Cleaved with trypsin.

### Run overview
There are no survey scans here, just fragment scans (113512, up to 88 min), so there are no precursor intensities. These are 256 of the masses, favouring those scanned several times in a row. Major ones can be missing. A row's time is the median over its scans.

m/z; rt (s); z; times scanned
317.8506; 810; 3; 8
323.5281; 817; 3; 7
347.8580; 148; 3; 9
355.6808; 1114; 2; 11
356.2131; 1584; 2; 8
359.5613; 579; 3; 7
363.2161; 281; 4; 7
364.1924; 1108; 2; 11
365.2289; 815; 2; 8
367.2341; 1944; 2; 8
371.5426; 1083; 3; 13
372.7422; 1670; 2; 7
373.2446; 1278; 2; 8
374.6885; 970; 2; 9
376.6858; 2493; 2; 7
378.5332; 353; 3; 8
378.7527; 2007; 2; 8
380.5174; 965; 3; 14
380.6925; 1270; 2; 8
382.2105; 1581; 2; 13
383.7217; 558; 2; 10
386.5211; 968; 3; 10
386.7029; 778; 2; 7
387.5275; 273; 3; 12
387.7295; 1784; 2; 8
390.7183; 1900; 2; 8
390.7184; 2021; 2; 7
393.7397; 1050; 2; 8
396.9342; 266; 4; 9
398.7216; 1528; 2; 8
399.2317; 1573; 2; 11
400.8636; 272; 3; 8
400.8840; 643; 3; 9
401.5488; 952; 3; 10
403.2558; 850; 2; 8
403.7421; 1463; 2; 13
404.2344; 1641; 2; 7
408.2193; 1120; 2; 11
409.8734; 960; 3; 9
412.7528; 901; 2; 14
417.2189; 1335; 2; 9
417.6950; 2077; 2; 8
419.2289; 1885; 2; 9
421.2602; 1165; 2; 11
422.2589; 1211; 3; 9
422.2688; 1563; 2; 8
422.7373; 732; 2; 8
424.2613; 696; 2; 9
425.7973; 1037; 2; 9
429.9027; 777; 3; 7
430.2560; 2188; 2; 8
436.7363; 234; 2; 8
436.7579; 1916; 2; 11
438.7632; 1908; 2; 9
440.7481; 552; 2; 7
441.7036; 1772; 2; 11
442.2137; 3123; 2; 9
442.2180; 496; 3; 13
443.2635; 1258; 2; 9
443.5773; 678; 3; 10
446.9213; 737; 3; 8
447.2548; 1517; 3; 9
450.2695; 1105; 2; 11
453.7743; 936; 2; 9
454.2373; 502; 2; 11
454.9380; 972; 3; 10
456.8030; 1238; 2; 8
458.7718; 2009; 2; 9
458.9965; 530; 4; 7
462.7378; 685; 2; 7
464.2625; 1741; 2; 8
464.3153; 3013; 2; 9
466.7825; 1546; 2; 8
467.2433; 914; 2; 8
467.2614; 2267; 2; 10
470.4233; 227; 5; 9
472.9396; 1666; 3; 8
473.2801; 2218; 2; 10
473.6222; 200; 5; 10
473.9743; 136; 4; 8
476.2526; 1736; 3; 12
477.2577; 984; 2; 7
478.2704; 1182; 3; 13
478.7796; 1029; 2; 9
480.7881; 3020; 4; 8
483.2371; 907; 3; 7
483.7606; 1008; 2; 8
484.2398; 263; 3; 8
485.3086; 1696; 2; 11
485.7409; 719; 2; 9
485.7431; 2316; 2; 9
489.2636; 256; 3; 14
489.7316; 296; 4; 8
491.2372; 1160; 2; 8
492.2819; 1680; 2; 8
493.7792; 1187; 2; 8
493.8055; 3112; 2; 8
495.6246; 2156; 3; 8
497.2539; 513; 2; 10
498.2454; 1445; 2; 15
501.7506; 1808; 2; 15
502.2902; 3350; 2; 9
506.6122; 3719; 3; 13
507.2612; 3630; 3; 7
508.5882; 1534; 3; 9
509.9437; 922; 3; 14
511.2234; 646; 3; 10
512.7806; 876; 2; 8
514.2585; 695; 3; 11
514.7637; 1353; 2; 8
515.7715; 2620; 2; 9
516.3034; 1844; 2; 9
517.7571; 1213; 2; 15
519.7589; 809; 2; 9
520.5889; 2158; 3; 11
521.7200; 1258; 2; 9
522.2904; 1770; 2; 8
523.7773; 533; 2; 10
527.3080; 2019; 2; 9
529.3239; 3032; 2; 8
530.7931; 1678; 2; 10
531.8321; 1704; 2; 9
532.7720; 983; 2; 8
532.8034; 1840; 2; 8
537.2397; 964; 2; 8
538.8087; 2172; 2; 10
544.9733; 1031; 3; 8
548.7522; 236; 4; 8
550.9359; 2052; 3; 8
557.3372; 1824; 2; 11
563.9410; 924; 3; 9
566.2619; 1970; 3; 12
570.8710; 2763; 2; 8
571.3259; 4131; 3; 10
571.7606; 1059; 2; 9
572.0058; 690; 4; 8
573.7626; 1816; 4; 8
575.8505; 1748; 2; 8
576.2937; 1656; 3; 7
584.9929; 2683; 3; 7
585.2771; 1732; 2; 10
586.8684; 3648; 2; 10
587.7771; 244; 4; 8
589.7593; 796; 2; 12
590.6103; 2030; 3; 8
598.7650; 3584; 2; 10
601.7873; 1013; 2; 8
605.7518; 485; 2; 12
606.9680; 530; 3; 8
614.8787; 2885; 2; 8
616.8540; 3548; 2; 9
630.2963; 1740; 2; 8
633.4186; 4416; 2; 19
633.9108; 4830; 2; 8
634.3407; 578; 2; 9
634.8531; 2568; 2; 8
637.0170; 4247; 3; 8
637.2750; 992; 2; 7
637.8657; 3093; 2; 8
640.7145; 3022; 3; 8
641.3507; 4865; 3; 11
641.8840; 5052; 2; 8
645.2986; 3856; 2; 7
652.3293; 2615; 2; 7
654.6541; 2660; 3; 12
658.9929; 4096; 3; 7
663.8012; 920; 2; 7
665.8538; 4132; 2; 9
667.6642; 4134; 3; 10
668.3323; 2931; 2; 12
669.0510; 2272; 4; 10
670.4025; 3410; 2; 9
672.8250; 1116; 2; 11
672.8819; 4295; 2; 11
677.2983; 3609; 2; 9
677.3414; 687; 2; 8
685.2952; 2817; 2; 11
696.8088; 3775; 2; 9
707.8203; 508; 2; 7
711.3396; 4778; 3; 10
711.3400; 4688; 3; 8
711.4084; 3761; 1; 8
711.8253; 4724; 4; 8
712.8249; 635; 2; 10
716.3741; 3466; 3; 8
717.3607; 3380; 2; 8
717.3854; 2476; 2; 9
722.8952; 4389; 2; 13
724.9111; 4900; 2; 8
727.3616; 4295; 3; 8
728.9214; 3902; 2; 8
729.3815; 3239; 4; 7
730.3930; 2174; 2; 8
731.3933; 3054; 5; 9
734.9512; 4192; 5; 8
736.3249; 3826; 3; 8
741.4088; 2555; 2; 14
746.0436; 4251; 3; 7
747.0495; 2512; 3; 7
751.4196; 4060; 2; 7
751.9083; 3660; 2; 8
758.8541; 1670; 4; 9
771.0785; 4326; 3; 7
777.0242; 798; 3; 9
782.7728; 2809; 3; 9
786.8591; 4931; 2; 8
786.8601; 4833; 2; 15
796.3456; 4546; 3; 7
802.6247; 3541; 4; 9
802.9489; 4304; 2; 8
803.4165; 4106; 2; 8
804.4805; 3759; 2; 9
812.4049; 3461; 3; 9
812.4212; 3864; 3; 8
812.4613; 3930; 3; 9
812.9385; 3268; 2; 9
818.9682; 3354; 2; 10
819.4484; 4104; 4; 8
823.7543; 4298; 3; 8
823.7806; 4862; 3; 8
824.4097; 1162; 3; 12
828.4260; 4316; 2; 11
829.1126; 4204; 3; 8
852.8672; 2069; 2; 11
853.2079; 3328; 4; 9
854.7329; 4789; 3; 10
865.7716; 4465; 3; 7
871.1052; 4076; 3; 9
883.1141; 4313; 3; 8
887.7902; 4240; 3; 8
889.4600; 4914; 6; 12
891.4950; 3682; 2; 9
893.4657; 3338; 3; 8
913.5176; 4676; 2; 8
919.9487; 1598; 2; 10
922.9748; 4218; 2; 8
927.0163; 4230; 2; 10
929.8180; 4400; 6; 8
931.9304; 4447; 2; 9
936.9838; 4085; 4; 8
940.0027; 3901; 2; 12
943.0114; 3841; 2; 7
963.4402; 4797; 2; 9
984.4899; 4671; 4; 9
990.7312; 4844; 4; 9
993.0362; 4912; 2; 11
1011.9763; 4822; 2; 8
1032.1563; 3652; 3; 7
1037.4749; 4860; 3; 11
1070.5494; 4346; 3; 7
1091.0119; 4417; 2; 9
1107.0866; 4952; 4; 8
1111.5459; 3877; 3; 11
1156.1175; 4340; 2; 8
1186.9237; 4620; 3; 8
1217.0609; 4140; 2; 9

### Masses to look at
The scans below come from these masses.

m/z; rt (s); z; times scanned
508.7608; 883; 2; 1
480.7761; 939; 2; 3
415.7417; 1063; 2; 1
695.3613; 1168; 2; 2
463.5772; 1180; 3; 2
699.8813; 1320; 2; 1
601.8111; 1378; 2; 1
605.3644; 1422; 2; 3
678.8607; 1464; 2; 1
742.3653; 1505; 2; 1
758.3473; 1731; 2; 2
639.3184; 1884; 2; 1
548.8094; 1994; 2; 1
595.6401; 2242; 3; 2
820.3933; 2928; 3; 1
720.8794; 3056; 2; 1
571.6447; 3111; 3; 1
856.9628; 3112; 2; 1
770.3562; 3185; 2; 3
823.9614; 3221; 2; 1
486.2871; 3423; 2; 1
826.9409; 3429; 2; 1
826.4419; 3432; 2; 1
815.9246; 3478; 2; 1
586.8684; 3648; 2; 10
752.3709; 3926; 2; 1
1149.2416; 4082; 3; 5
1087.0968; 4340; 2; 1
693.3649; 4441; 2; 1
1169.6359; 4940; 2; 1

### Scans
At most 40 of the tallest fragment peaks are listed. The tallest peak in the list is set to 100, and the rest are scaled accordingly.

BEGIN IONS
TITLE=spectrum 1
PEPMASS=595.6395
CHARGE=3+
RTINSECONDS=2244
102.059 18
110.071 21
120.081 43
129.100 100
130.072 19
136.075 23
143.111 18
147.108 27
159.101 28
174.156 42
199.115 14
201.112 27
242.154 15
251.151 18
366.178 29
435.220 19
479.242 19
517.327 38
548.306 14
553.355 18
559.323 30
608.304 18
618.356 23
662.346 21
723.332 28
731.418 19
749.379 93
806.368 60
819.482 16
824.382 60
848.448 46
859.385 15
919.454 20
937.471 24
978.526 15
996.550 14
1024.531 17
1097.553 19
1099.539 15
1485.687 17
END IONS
Assignments: {"y7": 749.379, "b7-H2O": 806.368, "b7": 824.382, "y8": 848.448, "b3": 366.178, "b6": 723.332, "b8": 937.471, "imm(H)": 110.071, "y6": 662.346, "b8-H2O": 919.454, "y4": 435.220, "b5": 608.304, "b2": 251.151, "y5": 548.306}
Candidates, best first:
* IHDIEDTLVSNLNSSK (0.99)

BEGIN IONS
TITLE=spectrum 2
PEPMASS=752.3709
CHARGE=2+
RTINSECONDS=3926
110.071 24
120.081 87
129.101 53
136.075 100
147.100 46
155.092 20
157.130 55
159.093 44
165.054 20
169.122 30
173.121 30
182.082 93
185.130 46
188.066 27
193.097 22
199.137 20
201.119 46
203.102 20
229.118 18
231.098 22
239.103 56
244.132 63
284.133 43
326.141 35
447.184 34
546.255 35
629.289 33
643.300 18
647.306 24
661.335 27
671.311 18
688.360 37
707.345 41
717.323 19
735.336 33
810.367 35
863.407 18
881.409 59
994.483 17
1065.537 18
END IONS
Assignments: {"imm(Y)": 136.075, "y1": 182.082, "y2": 239.103, "b2": 185.130, "y3": 326.141, "int PGEYVT": 647.306, "b10": 1065.537, "b9": 994.483}
Candidates, best first:
* AIPGEYVTYALSGY (0.90)

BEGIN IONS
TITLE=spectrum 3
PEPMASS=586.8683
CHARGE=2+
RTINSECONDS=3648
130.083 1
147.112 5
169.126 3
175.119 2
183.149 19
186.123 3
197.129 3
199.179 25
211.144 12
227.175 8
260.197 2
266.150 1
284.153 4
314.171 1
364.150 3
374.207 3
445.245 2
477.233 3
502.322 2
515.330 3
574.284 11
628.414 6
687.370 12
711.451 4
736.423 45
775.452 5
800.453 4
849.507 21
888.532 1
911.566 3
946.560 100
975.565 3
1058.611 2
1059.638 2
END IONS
Assignments: {"y8": 946.560, "y6": 736.423, "a2": 199.179, "y7": 849.507, "int LP-CO": 183.149, "int LP": 211.144, "int PLYAEI": 687.370, "int PLYAE": 574.284, "b2": 227.175, "y1": 147.112, "b7": 800.453, "int LYAE": 477.233, "int PLY": 374.207, "int YAE": 364.150, "y2": 260.197, "y4": 502.322, "y9": 1059.638, "int PLYA": 445.245, "int AEI": 314.171}
Candidates, best first:
* ILPLYAEILK (0.99)

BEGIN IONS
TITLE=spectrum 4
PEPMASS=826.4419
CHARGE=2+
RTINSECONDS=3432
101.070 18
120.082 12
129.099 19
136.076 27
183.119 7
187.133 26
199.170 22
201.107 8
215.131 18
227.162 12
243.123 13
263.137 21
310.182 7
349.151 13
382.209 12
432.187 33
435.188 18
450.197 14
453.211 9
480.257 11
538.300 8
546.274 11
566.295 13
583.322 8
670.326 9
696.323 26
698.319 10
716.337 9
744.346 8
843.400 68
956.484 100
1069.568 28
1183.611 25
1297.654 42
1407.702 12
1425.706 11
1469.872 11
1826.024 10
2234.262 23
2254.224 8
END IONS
Assignments: {"y8": 956.484, "y7": 843.400, "y11": 1297.654, "y9": 1069.568, "y10": 1183.611, "int EFGT": 435.188, "imm(Q)": 101.070, "b5-NH3": 566.295, "y12-H2O": 1407.702, "imm(F)": 120.082, "y12": 1425.706, "y4": 480.257, "b5": 583.322}
Candidates, best first:
* LLQNNIIFSEFGTR (0.99)

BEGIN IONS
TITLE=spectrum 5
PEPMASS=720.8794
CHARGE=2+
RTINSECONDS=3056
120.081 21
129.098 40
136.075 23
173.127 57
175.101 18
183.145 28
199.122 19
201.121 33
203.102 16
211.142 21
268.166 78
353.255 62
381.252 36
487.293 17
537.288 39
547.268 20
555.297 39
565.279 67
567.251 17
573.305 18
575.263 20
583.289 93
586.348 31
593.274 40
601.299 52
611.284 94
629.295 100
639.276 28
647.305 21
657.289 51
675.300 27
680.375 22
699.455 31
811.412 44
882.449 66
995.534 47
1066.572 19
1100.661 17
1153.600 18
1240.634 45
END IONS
Assignments: {"y8": 882.449, "a2": 173.127, "y9": 995.534, "y12": 1240.634, "y7": 811.412, "b2": 201.121, "imm(Y)": 136.075, "y6": 680.375, "y10": 1066.572, "y11": 1153.600}
Candidates, best first:
* SISSALAMTYLGAR (0.99)

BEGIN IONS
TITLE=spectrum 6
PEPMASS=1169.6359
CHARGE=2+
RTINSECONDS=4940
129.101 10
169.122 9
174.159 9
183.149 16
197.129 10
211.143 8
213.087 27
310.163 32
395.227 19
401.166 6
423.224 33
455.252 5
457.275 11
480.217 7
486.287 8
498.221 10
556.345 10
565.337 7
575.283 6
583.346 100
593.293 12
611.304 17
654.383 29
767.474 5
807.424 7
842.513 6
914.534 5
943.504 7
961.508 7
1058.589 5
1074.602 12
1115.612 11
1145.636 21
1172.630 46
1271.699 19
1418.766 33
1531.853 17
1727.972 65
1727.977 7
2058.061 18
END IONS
Assignments: {"y5": 583.346, "y17": 1727.972, "y12": 1172.630, "y14": 1418.766, "int PDPI": 423.224, "y6": 654.383, "int PD": 213.087, "y13": 1271.699, "b6": 611.304, "y15": 1531.853, "int PI-CO": 183.149, "b6-H2O": 593.293, "y11": 1115.612, "int PV": 197.129, "b5": 498.221, "int PVIFV": 556.345, "y1-H2O": 129.101, "int PI": 211.143, "b8": 807.424, "y5-H2O": 565.337, "b4": 401.166, "y8": 914.534, "y10": 1058.589}
Candidates, best first:
* TSPDPIPVIFVGGGSFIAPPELK (0.99)

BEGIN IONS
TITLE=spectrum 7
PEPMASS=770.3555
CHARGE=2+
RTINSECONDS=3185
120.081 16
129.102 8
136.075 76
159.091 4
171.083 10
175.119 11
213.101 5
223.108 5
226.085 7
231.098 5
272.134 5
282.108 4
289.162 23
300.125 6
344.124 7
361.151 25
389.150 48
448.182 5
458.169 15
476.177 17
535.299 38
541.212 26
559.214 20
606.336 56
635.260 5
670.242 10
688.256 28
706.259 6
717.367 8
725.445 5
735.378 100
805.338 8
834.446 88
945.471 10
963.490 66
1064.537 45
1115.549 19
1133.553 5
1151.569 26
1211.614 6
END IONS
Assignments: {"y6": 735.378, "y7": 834.446, "imm(Y)": 136.075, "y8": 963.490, "y5": 606.336, "y9": 1064.537, "y4": 535.299, "b6-H2O": 688.256, "y10": 1151.569, "a3": 361.151, "y2": 289.162, "b5-H2O": 559.214, "b4": 476.177, "imm(F)": 120.081, "b4-H2O": 458.169, "y1": 175.119, "y8-H2O": 945.471, "y6-H2O": 717.367, "b7": 805.338, "b2": 226.085, "y2-NH3": 272.134, "y10-H2O": 1133.553, "int TE": 231.098, "a4": 448.182}
Candidates, best first:
* (-17.03)-QNYSTEVEAFVNR (0.99)

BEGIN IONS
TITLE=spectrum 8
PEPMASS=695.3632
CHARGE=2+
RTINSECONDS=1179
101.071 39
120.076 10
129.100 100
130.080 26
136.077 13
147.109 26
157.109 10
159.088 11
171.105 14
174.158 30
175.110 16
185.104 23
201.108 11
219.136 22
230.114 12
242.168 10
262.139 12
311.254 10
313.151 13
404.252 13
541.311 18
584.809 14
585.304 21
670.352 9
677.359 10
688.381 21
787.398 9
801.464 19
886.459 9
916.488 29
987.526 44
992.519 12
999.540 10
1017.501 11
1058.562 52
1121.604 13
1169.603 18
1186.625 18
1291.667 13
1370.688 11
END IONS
Assignments: {"y10": 1058.562, "y9": 987.526, "imm(Q)": 101.071, "y8": 916.488, "y6": 688.381, "y11-NH3²⁺": 585.304, "y7": 801.464, "y11": 1186.625, "y11-NH3": 1169.603, "y5": 541.311, "a2": 175.110, "y11-H2O²⁺": 584.809, "b3-H2O": 313.151, "y4": 404.252}
Candidates, best first:
* TTQAADIFHSGIK picked at isotope +1 (0.99)

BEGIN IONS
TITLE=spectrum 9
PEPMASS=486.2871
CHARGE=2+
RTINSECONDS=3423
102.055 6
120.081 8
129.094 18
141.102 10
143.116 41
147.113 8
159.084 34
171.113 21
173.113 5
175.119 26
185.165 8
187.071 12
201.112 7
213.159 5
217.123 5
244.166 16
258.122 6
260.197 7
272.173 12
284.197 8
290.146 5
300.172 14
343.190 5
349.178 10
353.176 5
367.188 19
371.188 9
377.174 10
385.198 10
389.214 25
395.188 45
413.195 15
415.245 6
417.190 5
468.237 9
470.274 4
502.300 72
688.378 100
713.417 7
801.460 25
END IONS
Assignments: {"y5": 688.378, "y4": 502.300, "a2": 143.116, "y1": 175.119, "y6": 801.460, "y3": 389.214, "b2": 171.113, "int LW": 300.172, "int LW-CO": 272.173, "int IV-CO": 185.165, "b3": 284.197, "int IV": 213.159, "y2": 290.146, "b4": 470.274}
Candidates, best first:
* GLLWIVDR (0.99)

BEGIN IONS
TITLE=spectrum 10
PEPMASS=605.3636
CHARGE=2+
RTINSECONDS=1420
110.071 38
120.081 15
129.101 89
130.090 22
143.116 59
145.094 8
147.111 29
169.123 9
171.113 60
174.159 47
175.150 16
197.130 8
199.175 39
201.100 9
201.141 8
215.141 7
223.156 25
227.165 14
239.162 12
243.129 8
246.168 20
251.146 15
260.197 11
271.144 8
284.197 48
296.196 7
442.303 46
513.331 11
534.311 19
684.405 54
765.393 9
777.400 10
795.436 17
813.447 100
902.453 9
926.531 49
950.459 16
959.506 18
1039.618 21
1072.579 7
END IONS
Assignments: {"y8": 813.447, "b2": 171.113, "a2": 143.116, "y7": 684.405, "y9": 926.531, "b3": 284.197, "y4": 442.303, "y1": 147.111, "y10": 1039.618, "y8-H2O": 795.436, "int PV": 197.130, "int PVV": 296.196}
Candidates, best first:
* AVLIEGNAPVVK (0.99)

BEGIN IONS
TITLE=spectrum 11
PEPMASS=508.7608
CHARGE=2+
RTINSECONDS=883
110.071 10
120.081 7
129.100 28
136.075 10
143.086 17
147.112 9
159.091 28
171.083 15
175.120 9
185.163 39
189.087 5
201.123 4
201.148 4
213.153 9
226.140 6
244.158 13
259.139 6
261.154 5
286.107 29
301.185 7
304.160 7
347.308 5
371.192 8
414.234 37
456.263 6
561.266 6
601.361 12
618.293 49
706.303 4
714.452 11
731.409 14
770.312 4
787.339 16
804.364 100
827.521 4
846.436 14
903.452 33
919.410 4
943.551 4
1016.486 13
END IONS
Assignments: {"y6": 804.364, "y5": 618.293, "a2": 185.163, "y7": 903.452, "imm(W)": 159.091, "y6-NH3": 787.339, "y1": 175.120, "y2": 304.160, "b4": 456.263, "y4": 561.266}
Candidates, best first:
* LVWGQEER (0.99)

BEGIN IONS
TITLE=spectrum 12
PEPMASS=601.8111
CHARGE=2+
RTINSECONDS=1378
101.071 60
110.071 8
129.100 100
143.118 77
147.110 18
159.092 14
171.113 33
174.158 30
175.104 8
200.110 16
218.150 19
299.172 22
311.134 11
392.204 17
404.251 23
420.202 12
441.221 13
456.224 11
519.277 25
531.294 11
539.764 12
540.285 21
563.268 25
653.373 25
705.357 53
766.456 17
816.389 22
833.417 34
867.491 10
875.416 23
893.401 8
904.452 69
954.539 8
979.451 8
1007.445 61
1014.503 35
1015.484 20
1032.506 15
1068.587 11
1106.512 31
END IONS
Assignments: {"a2": 143.118, "y8": 904.452, "imm(Q)": 101.071, "y6": 705.357, "y9-H2O": 1014.503, "y7": 833.417, "b2": 171.113, "y5": 519.277, "y4": 404.251, "y7-NH3": 816.389, "b3": 299.172, "y9-NH3": 1015.484, "y2": 218.150, "y9": 1032.506, "imm(W)": 159.092}
Candidates, best first:
* GLQAQWDSVAK (0.99)
Apparently also in the isolation window: HRGPDWSGNVVQNSTILVHER (4+), giving y3 441.221, y4 540.285, b5 563.268, y5 653.373, y6 766.456, b8 893.401, y8 954.539, b9 1007.445, b10 1106.512

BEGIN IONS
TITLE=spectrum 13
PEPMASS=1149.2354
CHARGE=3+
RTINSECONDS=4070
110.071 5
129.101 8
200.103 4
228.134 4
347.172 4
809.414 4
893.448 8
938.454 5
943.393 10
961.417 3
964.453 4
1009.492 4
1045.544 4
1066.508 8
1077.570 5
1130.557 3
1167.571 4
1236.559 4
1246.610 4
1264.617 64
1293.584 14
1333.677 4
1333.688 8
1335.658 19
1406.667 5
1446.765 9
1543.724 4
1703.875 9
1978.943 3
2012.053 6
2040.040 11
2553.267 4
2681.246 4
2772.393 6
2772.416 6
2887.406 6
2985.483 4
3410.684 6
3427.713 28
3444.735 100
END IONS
Assignments: {"y12": 1293.584, "y8": 893.448, "y26": 2772.393, "b27": 2887.406, "y13": 1406.667, "imm(H)": 110.071, "y14": 1543.724, "b24": 2553.267, "b2": 200.103, "b3": 347.172, "y11": 1236.559}
Candidates, best first:
* AQFLVDAGIRPVSIASYNHLGNNDGYNLSSPR (0.90)

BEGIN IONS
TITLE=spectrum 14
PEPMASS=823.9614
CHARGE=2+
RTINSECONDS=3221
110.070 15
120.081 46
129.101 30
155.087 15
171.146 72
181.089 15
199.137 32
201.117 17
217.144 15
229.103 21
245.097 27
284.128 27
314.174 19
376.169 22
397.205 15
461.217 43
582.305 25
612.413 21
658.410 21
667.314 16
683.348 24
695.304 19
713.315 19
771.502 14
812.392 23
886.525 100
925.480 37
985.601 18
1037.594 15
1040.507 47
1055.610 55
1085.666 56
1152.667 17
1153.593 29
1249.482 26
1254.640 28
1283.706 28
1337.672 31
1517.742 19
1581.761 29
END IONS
Assignments: {"b11": 1055.610, "imm(F)": 120.081, "b13": 1283.706, "b6": 612.413, "b12": 1152.667, "b11-H2O": 1037.594}
Candidates, best first:
* KVVITAPSSTAPMFVV (0.75)

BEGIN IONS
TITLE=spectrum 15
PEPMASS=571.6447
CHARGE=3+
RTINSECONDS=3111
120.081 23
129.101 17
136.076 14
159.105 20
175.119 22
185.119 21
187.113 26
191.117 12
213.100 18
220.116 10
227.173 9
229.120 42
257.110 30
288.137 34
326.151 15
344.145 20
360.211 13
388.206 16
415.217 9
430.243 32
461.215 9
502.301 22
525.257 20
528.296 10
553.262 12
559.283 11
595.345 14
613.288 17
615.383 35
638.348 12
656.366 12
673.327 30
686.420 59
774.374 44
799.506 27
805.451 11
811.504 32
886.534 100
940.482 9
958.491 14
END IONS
Assignments: {"y7": 774.374, "y4": 430.243, "y6": 673.327, "y1": 175.119, "y9": 958.491, "b6-H2O": 638.348, "b6": 656.366, "y5": 559.283, "y9-H2O": 940.482, "int DSVL": 415.217}
Candidates, best first:
* QDSVLLVALTNEPSAR (0.90)

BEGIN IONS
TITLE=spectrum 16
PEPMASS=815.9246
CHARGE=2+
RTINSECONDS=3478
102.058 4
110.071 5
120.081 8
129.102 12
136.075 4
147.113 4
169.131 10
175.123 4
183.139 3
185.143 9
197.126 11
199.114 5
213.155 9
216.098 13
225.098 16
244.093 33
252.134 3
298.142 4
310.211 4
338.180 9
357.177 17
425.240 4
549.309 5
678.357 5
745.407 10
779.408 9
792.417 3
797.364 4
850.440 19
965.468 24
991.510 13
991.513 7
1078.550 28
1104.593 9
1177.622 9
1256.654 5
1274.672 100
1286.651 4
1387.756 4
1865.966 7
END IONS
Assignments: {"y11": 1274.672, "b2": 244.093, "y9": 1078.550, "y8": 965.468, "y7": 850.440, "b3": 357.177, "a2": 216.098, "int PV": 197.126, "y6": 779.408, "y10": 1177.622, "imm(F)": 120.081, "y4": 549.309, "y5": 678.357, "y11-H2O": 1256.654, "int LPV": 310.211, "y12": 1387.756, "int PVLD": 425.240}
Candidates, best first:
* NELPVLDATEFNLR (0.99)

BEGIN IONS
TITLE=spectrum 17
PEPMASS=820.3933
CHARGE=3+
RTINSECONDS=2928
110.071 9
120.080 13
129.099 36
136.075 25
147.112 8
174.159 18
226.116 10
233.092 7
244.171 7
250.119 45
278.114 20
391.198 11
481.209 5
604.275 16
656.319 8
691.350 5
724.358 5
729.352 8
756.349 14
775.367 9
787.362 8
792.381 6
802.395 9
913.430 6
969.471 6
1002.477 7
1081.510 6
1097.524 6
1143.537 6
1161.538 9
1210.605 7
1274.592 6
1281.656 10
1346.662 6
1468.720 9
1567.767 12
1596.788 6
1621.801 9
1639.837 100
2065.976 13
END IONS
Assignments: none made
Candidates, best first: unidentified

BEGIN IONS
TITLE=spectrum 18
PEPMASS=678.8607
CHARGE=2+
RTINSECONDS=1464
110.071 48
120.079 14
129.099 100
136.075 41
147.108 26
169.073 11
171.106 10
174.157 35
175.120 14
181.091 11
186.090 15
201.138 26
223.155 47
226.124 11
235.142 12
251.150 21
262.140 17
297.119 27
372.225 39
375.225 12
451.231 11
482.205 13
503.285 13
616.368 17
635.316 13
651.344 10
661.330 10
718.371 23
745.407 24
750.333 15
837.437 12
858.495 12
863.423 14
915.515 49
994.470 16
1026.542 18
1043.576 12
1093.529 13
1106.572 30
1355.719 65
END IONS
Assignments: {"y8": 915.515, "b3-NH3": 297.119, "y6": 745.407, "y9-NH3": 1026.542, "y2": 262.140, "y5": 616.368, "b2": 186.090, "b5-NH3": 482.205, "y4": 503.285, "y3": 375.225, "y7": 858.495, "y9": 1043.576}
Candidates, best first:
* QGQQGLELQIDK (0.90)

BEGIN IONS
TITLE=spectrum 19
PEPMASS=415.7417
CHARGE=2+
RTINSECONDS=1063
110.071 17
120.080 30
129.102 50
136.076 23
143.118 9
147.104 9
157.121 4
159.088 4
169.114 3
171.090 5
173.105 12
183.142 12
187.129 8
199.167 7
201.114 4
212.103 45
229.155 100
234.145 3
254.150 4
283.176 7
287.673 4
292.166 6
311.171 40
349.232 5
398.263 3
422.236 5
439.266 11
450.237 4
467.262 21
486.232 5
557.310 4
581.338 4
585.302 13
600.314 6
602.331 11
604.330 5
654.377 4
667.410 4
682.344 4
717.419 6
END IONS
Assignments: {"y2": 229.155, "int PNV": 311.171, "imm(Y)": 136.076, "b5-NH3": 585.302, "int KPNV": 439.266, "b5": 602.331, "b2": 292.166, "b4-NH3": 486.232, "y6": 667.410, "b6-NH3": 682.344}
Candidates, best first:
* YKPNVPI (0.85)

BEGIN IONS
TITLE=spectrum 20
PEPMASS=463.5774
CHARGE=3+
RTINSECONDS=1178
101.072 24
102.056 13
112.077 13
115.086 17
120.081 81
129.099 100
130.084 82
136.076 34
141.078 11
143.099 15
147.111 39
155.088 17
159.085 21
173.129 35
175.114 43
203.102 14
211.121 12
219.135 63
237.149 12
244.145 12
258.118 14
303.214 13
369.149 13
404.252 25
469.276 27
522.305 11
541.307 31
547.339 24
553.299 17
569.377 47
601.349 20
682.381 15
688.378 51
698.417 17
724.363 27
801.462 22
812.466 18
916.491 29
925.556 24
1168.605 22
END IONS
Assignments: {"y1-NH3": 130.084, "imm(F)": 120.081, "y6": 688.378, "y1": 147.111, "y5": 541.307, "y8": 916.491, "y4": 404.252, "imm(Q)": 101.072, "y11-H2O": 1168.605, "y7": 801.462, "b2": 203.102}
Candidates, best first:
* TTQAADIFHSGIK (0.99)

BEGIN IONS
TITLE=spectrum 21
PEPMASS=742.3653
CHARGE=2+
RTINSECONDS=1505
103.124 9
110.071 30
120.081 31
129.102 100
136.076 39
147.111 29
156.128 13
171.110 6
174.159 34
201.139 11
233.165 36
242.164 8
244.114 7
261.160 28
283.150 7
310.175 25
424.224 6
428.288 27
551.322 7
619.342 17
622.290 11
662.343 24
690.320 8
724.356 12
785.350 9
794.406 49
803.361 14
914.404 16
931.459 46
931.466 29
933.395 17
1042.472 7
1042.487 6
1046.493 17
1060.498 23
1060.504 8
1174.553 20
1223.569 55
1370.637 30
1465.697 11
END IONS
Assignments: {"y1-H2O": 129.102, "y10": 1223.569, "y7": 794.406, "imm(Y)": 136.076, "a2": 233.165, "imm(F)": 120.081, "y11": 1370.637, "imm(H)": 110.071, "y1": 147.111, "y8": 931.466, "b2": 261.160, "y2": 310.175, "y5-H2O": 662.343, "b10": 1174.553, "b9": 1046.493, "y9": 1060.504, "b5": 690.320, "y4": 551.322, "y9-H2O": 1042.487, "b3": 424.224}
Candidates, best first:
* IFYEHGGELQYK (0.99)

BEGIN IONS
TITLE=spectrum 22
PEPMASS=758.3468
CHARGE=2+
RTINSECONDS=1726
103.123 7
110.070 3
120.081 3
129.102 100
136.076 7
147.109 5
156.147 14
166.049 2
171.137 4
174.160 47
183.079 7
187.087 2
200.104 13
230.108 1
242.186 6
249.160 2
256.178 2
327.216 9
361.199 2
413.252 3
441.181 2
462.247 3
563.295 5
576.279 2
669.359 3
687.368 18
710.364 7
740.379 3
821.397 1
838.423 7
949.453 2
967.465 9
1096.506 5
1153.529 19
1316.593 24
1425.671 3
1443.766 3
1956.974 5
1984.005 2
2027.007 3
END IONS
Assignments: {"y10": 1316.593, "y9": 1153.529, "b2": 200.104, "y7": 967.465, "y5": 710.364, "y6": 838.423, "b2-NH3": 183.079, "imm(Y)": 136.076, "y8": 1096.506, "y4": 563.295, "imm(F)": 120.081, "y3": 462.247, "y7-H2O": 949.453, "y2": 361.199, "y6-NH3": 821.397}
Candidates, best first:
* AQYGEEQFTTWR (0.99)

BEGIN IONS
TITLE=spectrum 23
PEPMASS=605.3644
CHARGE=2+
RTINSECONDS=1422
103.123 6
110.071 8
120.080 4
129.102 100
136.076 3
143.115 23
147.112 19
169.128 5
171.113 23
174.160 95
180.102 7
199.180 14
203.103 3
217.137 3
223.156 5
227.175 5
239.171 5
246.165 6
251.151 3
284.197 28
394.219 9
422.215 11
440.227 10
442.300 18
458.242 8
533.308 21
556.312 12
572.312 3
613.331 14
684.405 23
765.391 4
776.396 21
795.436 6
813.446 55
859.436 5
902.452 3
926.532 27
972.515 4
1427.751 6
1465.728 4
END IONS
The same precursor as scan 10 and at about the same time. Recurring here: scan 10's b2, b3, y1, y4, y7, y8 and y9.
Assignments: {"y1-H2O": 129.102, "y8": 813.446, "b3": 284.197, "y9": 926.532, "y7": 684.405, "b2": 171.113, "y1": 147.112, "y4": 442.300, "y8-H2O": 795.436}
Candidates, best first:
* AVLIEGNAPVVK (0.99)

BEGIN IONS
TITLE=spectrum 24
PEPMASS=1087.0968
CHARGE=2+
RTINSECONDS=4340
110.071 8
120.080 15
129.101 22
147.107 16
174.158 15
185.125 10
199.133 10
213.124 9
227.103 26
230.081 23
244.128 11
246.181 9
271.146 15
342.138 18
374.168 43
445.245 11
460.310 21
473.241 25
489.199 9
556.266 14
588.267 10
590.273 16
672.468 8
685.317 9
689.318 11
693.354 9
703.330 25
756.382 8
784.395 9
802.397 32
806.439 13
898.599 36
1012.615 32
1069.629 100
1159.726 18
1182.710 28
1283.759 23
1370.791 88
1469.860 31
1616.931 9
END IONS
Assignments: {"y10": 1069.629, "y13": 1370.791, "b7": 802.397, "y9": 1012.615, "y14": 1469.860, "y11": 1182.710, "int PE": 227.103, "b6": 703.330, "int PEFV": 473.241, "y12": 1283.759, "y1-H2O": 129.101, "y4": 460.310, "imm(F)": 120.080, "b5": 556.266, "b6-H2O": 685.317, "y15": 1616.931, "b7-H2O": 784.395, "y2": 246.181, "int DPEF": 489.199, "y6": 672.468}
Candidates, best first:
* LTDPEFVSTLGPQDLVTIVK picked at isotope +1 (0.99)

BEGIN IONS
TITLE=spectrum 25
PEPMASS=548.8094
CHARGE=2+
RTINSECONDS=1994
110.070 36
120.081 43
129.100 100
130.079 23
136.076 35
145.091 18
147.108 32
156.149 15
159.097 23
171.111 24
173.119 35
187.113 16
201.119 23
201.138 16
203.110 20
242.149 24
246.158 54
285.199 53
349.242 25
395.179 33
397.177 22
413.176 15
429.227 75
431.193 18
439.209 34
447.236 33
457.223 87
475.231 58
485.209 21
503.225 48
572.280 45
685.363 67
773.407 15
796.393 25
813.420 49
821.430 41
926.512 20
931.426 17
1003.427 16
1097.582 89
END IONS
Assignments: {"y6": 685.363, "y2": 246.158, "y7": 813.420, "y5": 572.280, "y7-NH3": 796.393, "b2": 171.111, "y8": 926.512}
Candidates, best first:
* GLLQLNPDAR (0.99)

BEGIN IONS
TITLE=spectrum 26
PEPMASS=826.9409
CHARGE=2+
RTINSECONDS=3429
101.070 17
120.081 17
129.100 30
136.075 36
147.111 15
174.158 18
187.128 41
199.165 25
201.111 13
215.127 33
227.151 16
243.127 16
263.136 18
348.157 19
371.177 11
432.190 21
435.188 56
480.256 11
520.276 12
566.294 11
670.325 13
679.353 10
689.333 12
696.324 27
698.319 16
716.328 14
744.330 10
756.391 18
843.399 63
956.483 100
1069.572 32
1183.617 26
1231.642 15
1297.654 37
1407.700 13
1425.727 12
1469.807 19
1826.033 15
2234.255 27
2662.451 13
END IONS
Assignments: {"y8": 956.483, "y7": 843.399, "int EFGT": 435.188, "y11": 1297.654, "y9": 1069.572, "y6": 696.324, "y10": 1183.617, "imm(F)": 120.081, "imm(Q)": 101.070, "y12-H2O": 1407.700, "y12": 1425.727, "y4": 480.256, "b5-NH3": 566.294}
Candidates, best first:
* LLQNNIIFSEFGTR picked at isotope +1 (0.99)

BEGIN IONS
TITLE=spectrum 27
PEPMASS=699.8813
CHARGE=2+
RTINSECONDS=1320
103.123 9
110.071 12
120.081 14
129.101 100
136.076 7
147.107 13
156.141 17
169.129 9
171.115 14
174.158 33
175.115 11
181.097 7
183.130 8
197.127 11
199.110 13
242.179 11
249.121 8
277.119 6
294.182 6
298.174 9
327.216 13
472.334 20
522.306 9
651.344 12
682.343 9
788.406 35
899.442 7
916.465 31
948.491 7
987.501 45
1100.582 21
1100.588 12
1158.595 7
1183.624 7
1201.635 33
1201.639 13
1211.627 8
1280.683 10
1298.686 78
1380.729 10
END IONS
Assignments: {"y11": 1298.686, "y8": 987.501, "y6": 788.406, "y10": 1201.635, "y7": 916.465, "int PT-CO": 171.115, "imm(F)": 120.081, "int PT": 199.110, "y9": 1100.588, "y5": 651.344, "imm(H)": 110.071, "b2": 197.127, "y11-H2O": 1280.683, "y4": 522.306, "b3": 298.174, "y10-H2O": 1183.624, "int PT-H2O": 181.097, "y7-NH3": 899.442}
Candidates, best first:
* VPTLAQHESFLR picked at isotope +1 (0.99)

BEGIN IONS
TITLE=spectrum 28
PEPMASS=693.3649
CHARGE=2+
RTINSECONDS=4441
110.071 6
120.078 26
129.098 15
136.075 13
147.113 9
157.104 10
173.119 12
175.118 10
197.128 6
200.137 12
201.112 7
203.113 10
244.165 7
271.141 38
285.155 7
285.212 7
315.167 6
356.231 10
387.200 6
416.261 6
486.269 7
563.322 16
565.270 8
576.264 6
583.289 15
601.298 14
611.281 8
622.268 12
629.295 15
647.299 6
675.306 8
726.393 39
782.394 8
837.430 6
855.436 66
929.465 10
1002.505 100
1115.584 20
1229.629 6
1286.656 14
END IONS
Assignments: {"y7": 1002.505, "y6": 855.436, "y5": 726.393, "b3": 271.141, "imm(F)": 120.078, "y8": 1115.584, "y4": 563.322, "y10": 1286.656, "imm(Y)": 136.075, "y1": 175.118, "int GNL": 285.155, "y9": 1229.629, "y3": 416.261, "y6-H2O": 837.430}
Candidates, best first:
* VGNLFEYFLQR (0.99)

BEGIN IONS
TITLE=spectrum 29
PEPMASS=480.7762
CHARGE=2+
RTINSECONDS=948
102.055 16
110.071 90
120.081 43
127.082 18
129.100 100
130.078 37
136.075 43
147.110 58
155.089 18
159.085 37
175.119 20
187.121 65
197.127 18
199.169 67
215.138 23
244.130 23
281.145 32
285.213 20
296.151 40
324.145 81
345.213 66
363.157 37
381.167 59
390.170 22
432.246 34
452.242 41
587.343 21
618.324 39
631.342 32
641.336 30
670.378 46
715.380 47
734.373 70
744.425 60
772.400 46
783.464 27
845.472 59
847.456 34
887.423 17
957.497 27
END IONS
Assignments: {"y6": 734.373, "y3": 345.213, "y1": 147.110, "y6-CH4SO": 670.378, "y7": 847.456, "y7-CH4SO": 783.464, "y5": 587.343, "imm(E)": 102.055}
Candidates, best first:
* ILM(+15.99)ELPTK (0.90)
Apparently also in the isolation window: ADGPWGVEK (2+), giving y4 432.246, y5 618.324, y6 715.380, y7 772.400, y8 887.423

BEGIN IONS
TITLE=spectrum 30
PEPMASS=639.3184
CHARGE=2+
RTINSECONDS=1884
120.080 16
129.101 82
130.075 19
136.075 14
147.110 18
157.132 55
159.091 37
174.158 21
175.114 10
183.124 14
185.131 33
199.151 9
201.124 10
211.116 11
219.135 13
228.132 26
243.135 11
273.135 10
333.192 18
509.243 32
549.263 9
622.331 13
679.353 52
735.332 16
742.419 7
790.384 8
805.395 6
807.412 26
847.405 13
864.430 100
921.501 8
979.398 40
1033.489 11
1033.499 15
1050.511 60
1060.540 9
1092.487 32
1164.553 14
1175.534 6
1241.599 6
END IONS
Assignments: {"y8": 864.430, "y9": 1050.511, "y6": 679.353, "imm(W)": 159.091, "y4": 509.243, "y7": 807.412, "b2": 228.132, "y10": 1164.553, "imm(Y)": 136.075, "y5": 622.331, "y8-NH3": 847.405, "y9-NH3": 1033.489, "y7-NH3": 790.384}
Candidates, best first:
* INWGQGIGNYR (0.90)

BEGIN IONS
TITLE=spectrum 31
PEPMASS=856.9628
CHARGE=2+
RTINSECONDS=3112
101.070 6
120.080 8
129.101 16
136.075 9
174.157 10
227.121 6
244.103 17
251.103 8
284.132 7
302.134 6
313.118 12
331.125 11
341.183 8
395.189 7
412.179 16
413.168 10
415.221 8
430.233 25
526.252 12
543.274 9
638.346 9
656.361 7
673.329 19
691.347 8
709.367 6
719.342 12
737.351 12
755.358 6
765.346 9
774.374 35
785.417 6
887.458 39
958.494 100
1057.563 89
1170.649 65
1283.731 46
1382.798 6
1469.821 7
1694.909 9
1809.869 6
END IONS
The same neutral mass as scan 15, at another charge and at about the same time. Recurring here: that scan's b6, y6, y7 and y9.
Assignments: {"y9": 958.494, "y10": 1057.563, "y11": 1170.649, "y12": 1283.731, "y8": 887.458, "y7": 774.374, "y6": 673.329, "b4-H2O": 412.179, "b5-NH3": 526.252, "b3": 331.125, "b4-NH3": 413.168, "b5": 543.274, "b6-H2O": 638.346, "int DSVL": 415.221, "b6": 656.361, "y14": 1469.821, "int DSV": 302.134, "y13": 1382.798, "a1": 101.070}
Candidates, best first:
* QDSVLLVALTNEPSAR (0.99)

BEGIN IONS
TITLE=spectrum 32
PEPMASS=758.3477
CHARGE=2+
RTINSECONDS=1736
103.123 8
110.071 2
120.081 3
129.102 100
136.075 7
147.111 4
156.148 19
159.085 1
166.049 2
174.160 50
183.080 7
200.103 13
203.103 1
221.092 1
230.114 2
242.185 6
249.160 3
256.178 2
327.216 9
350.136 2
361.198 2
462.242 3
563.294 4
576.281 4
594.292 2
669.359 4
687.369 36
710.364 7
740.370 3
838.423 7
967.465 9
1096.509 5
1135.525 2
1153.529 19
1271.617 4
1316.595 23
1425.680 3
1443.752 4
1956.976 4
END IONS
The same precursor as scan 22 and at about the same time. Shared peaks include that scan's y3, y4, y5, y6, y7, y8, y9 and y10.
Assignments: {"y10": 1316.595, "y9": 1153.529, "b2": 200.103, "y7": 967.465, "imm(Y)": 136.075, "y5": 710.364, "y6": 838.423, "y8": 1096.509, "y4": 563.294, "imm(F)": 120.081, "y3": 462.242, "y9-H2O": 1135.525, "int YGE": 350.136, "y2": 361.198}
Candidates, best first:
* AQYGEEQFTTWR (0.99)

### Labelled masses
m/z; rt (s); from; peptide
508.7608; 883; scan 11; LVWGQEER
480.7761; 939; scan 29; ILM(+15.99)ELPTK
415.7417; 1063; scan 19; YKPNVPI
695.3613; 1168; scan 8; TTQAADIFHSGIK picked at isotope +1
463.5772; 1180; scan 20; TTQAADIFHSGIK
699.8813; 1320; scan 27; VPTLAQHESFLR picked at isotope +1
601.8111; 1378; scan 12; GLQAQWDSVAK
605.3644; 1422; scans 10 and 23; AVLIEGNAPVVK
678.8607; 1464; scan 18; QGQQGLELQIDK
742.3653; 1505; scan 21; IFYEHGGELQYK
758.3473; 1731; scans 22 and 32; AQYGEEQFTTWR
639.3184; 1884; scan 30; INWGQGIGNYR
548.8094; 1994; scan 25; GLLQLNPDAR
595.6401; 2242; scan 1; IHDIEDTLVSNLNSSK
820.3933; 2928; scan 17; not assigned
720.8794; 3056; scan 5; SISSALAMTYLGAR
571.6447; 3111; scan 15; QDSVLLVALTNEPSAR
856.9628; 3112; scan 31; QDSVLLVALTNEPSAR
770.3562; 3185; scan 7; (-17.03)-QNYSTEVEAFVNR
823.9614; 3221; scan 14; KVVITAPSSTAPMFVV (uncertain)
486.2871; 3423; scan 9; GLLWIVDR
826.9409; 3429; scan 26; LLQNNIIFSEFGTR picked at isotope +1
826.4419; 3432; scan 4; LLQNNIIFSEFGTR
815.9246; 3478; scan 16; NELPVLDATEFNLR
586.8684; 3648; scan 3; ILPLYAEILK
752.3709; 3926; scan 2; AIPGEYVTYALSGY
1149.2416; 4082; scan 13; AQFLVDAGIRPVSIASYNHLGNNDGYNLSSPR
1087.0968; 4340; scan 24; LTDPEFVSTLGPQDLVTIVK picked at isotope +1
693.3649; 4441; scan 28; VGNLFEYFLQR
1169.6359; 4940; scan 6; TSPDPIPVIFVGGGSFIAPPELK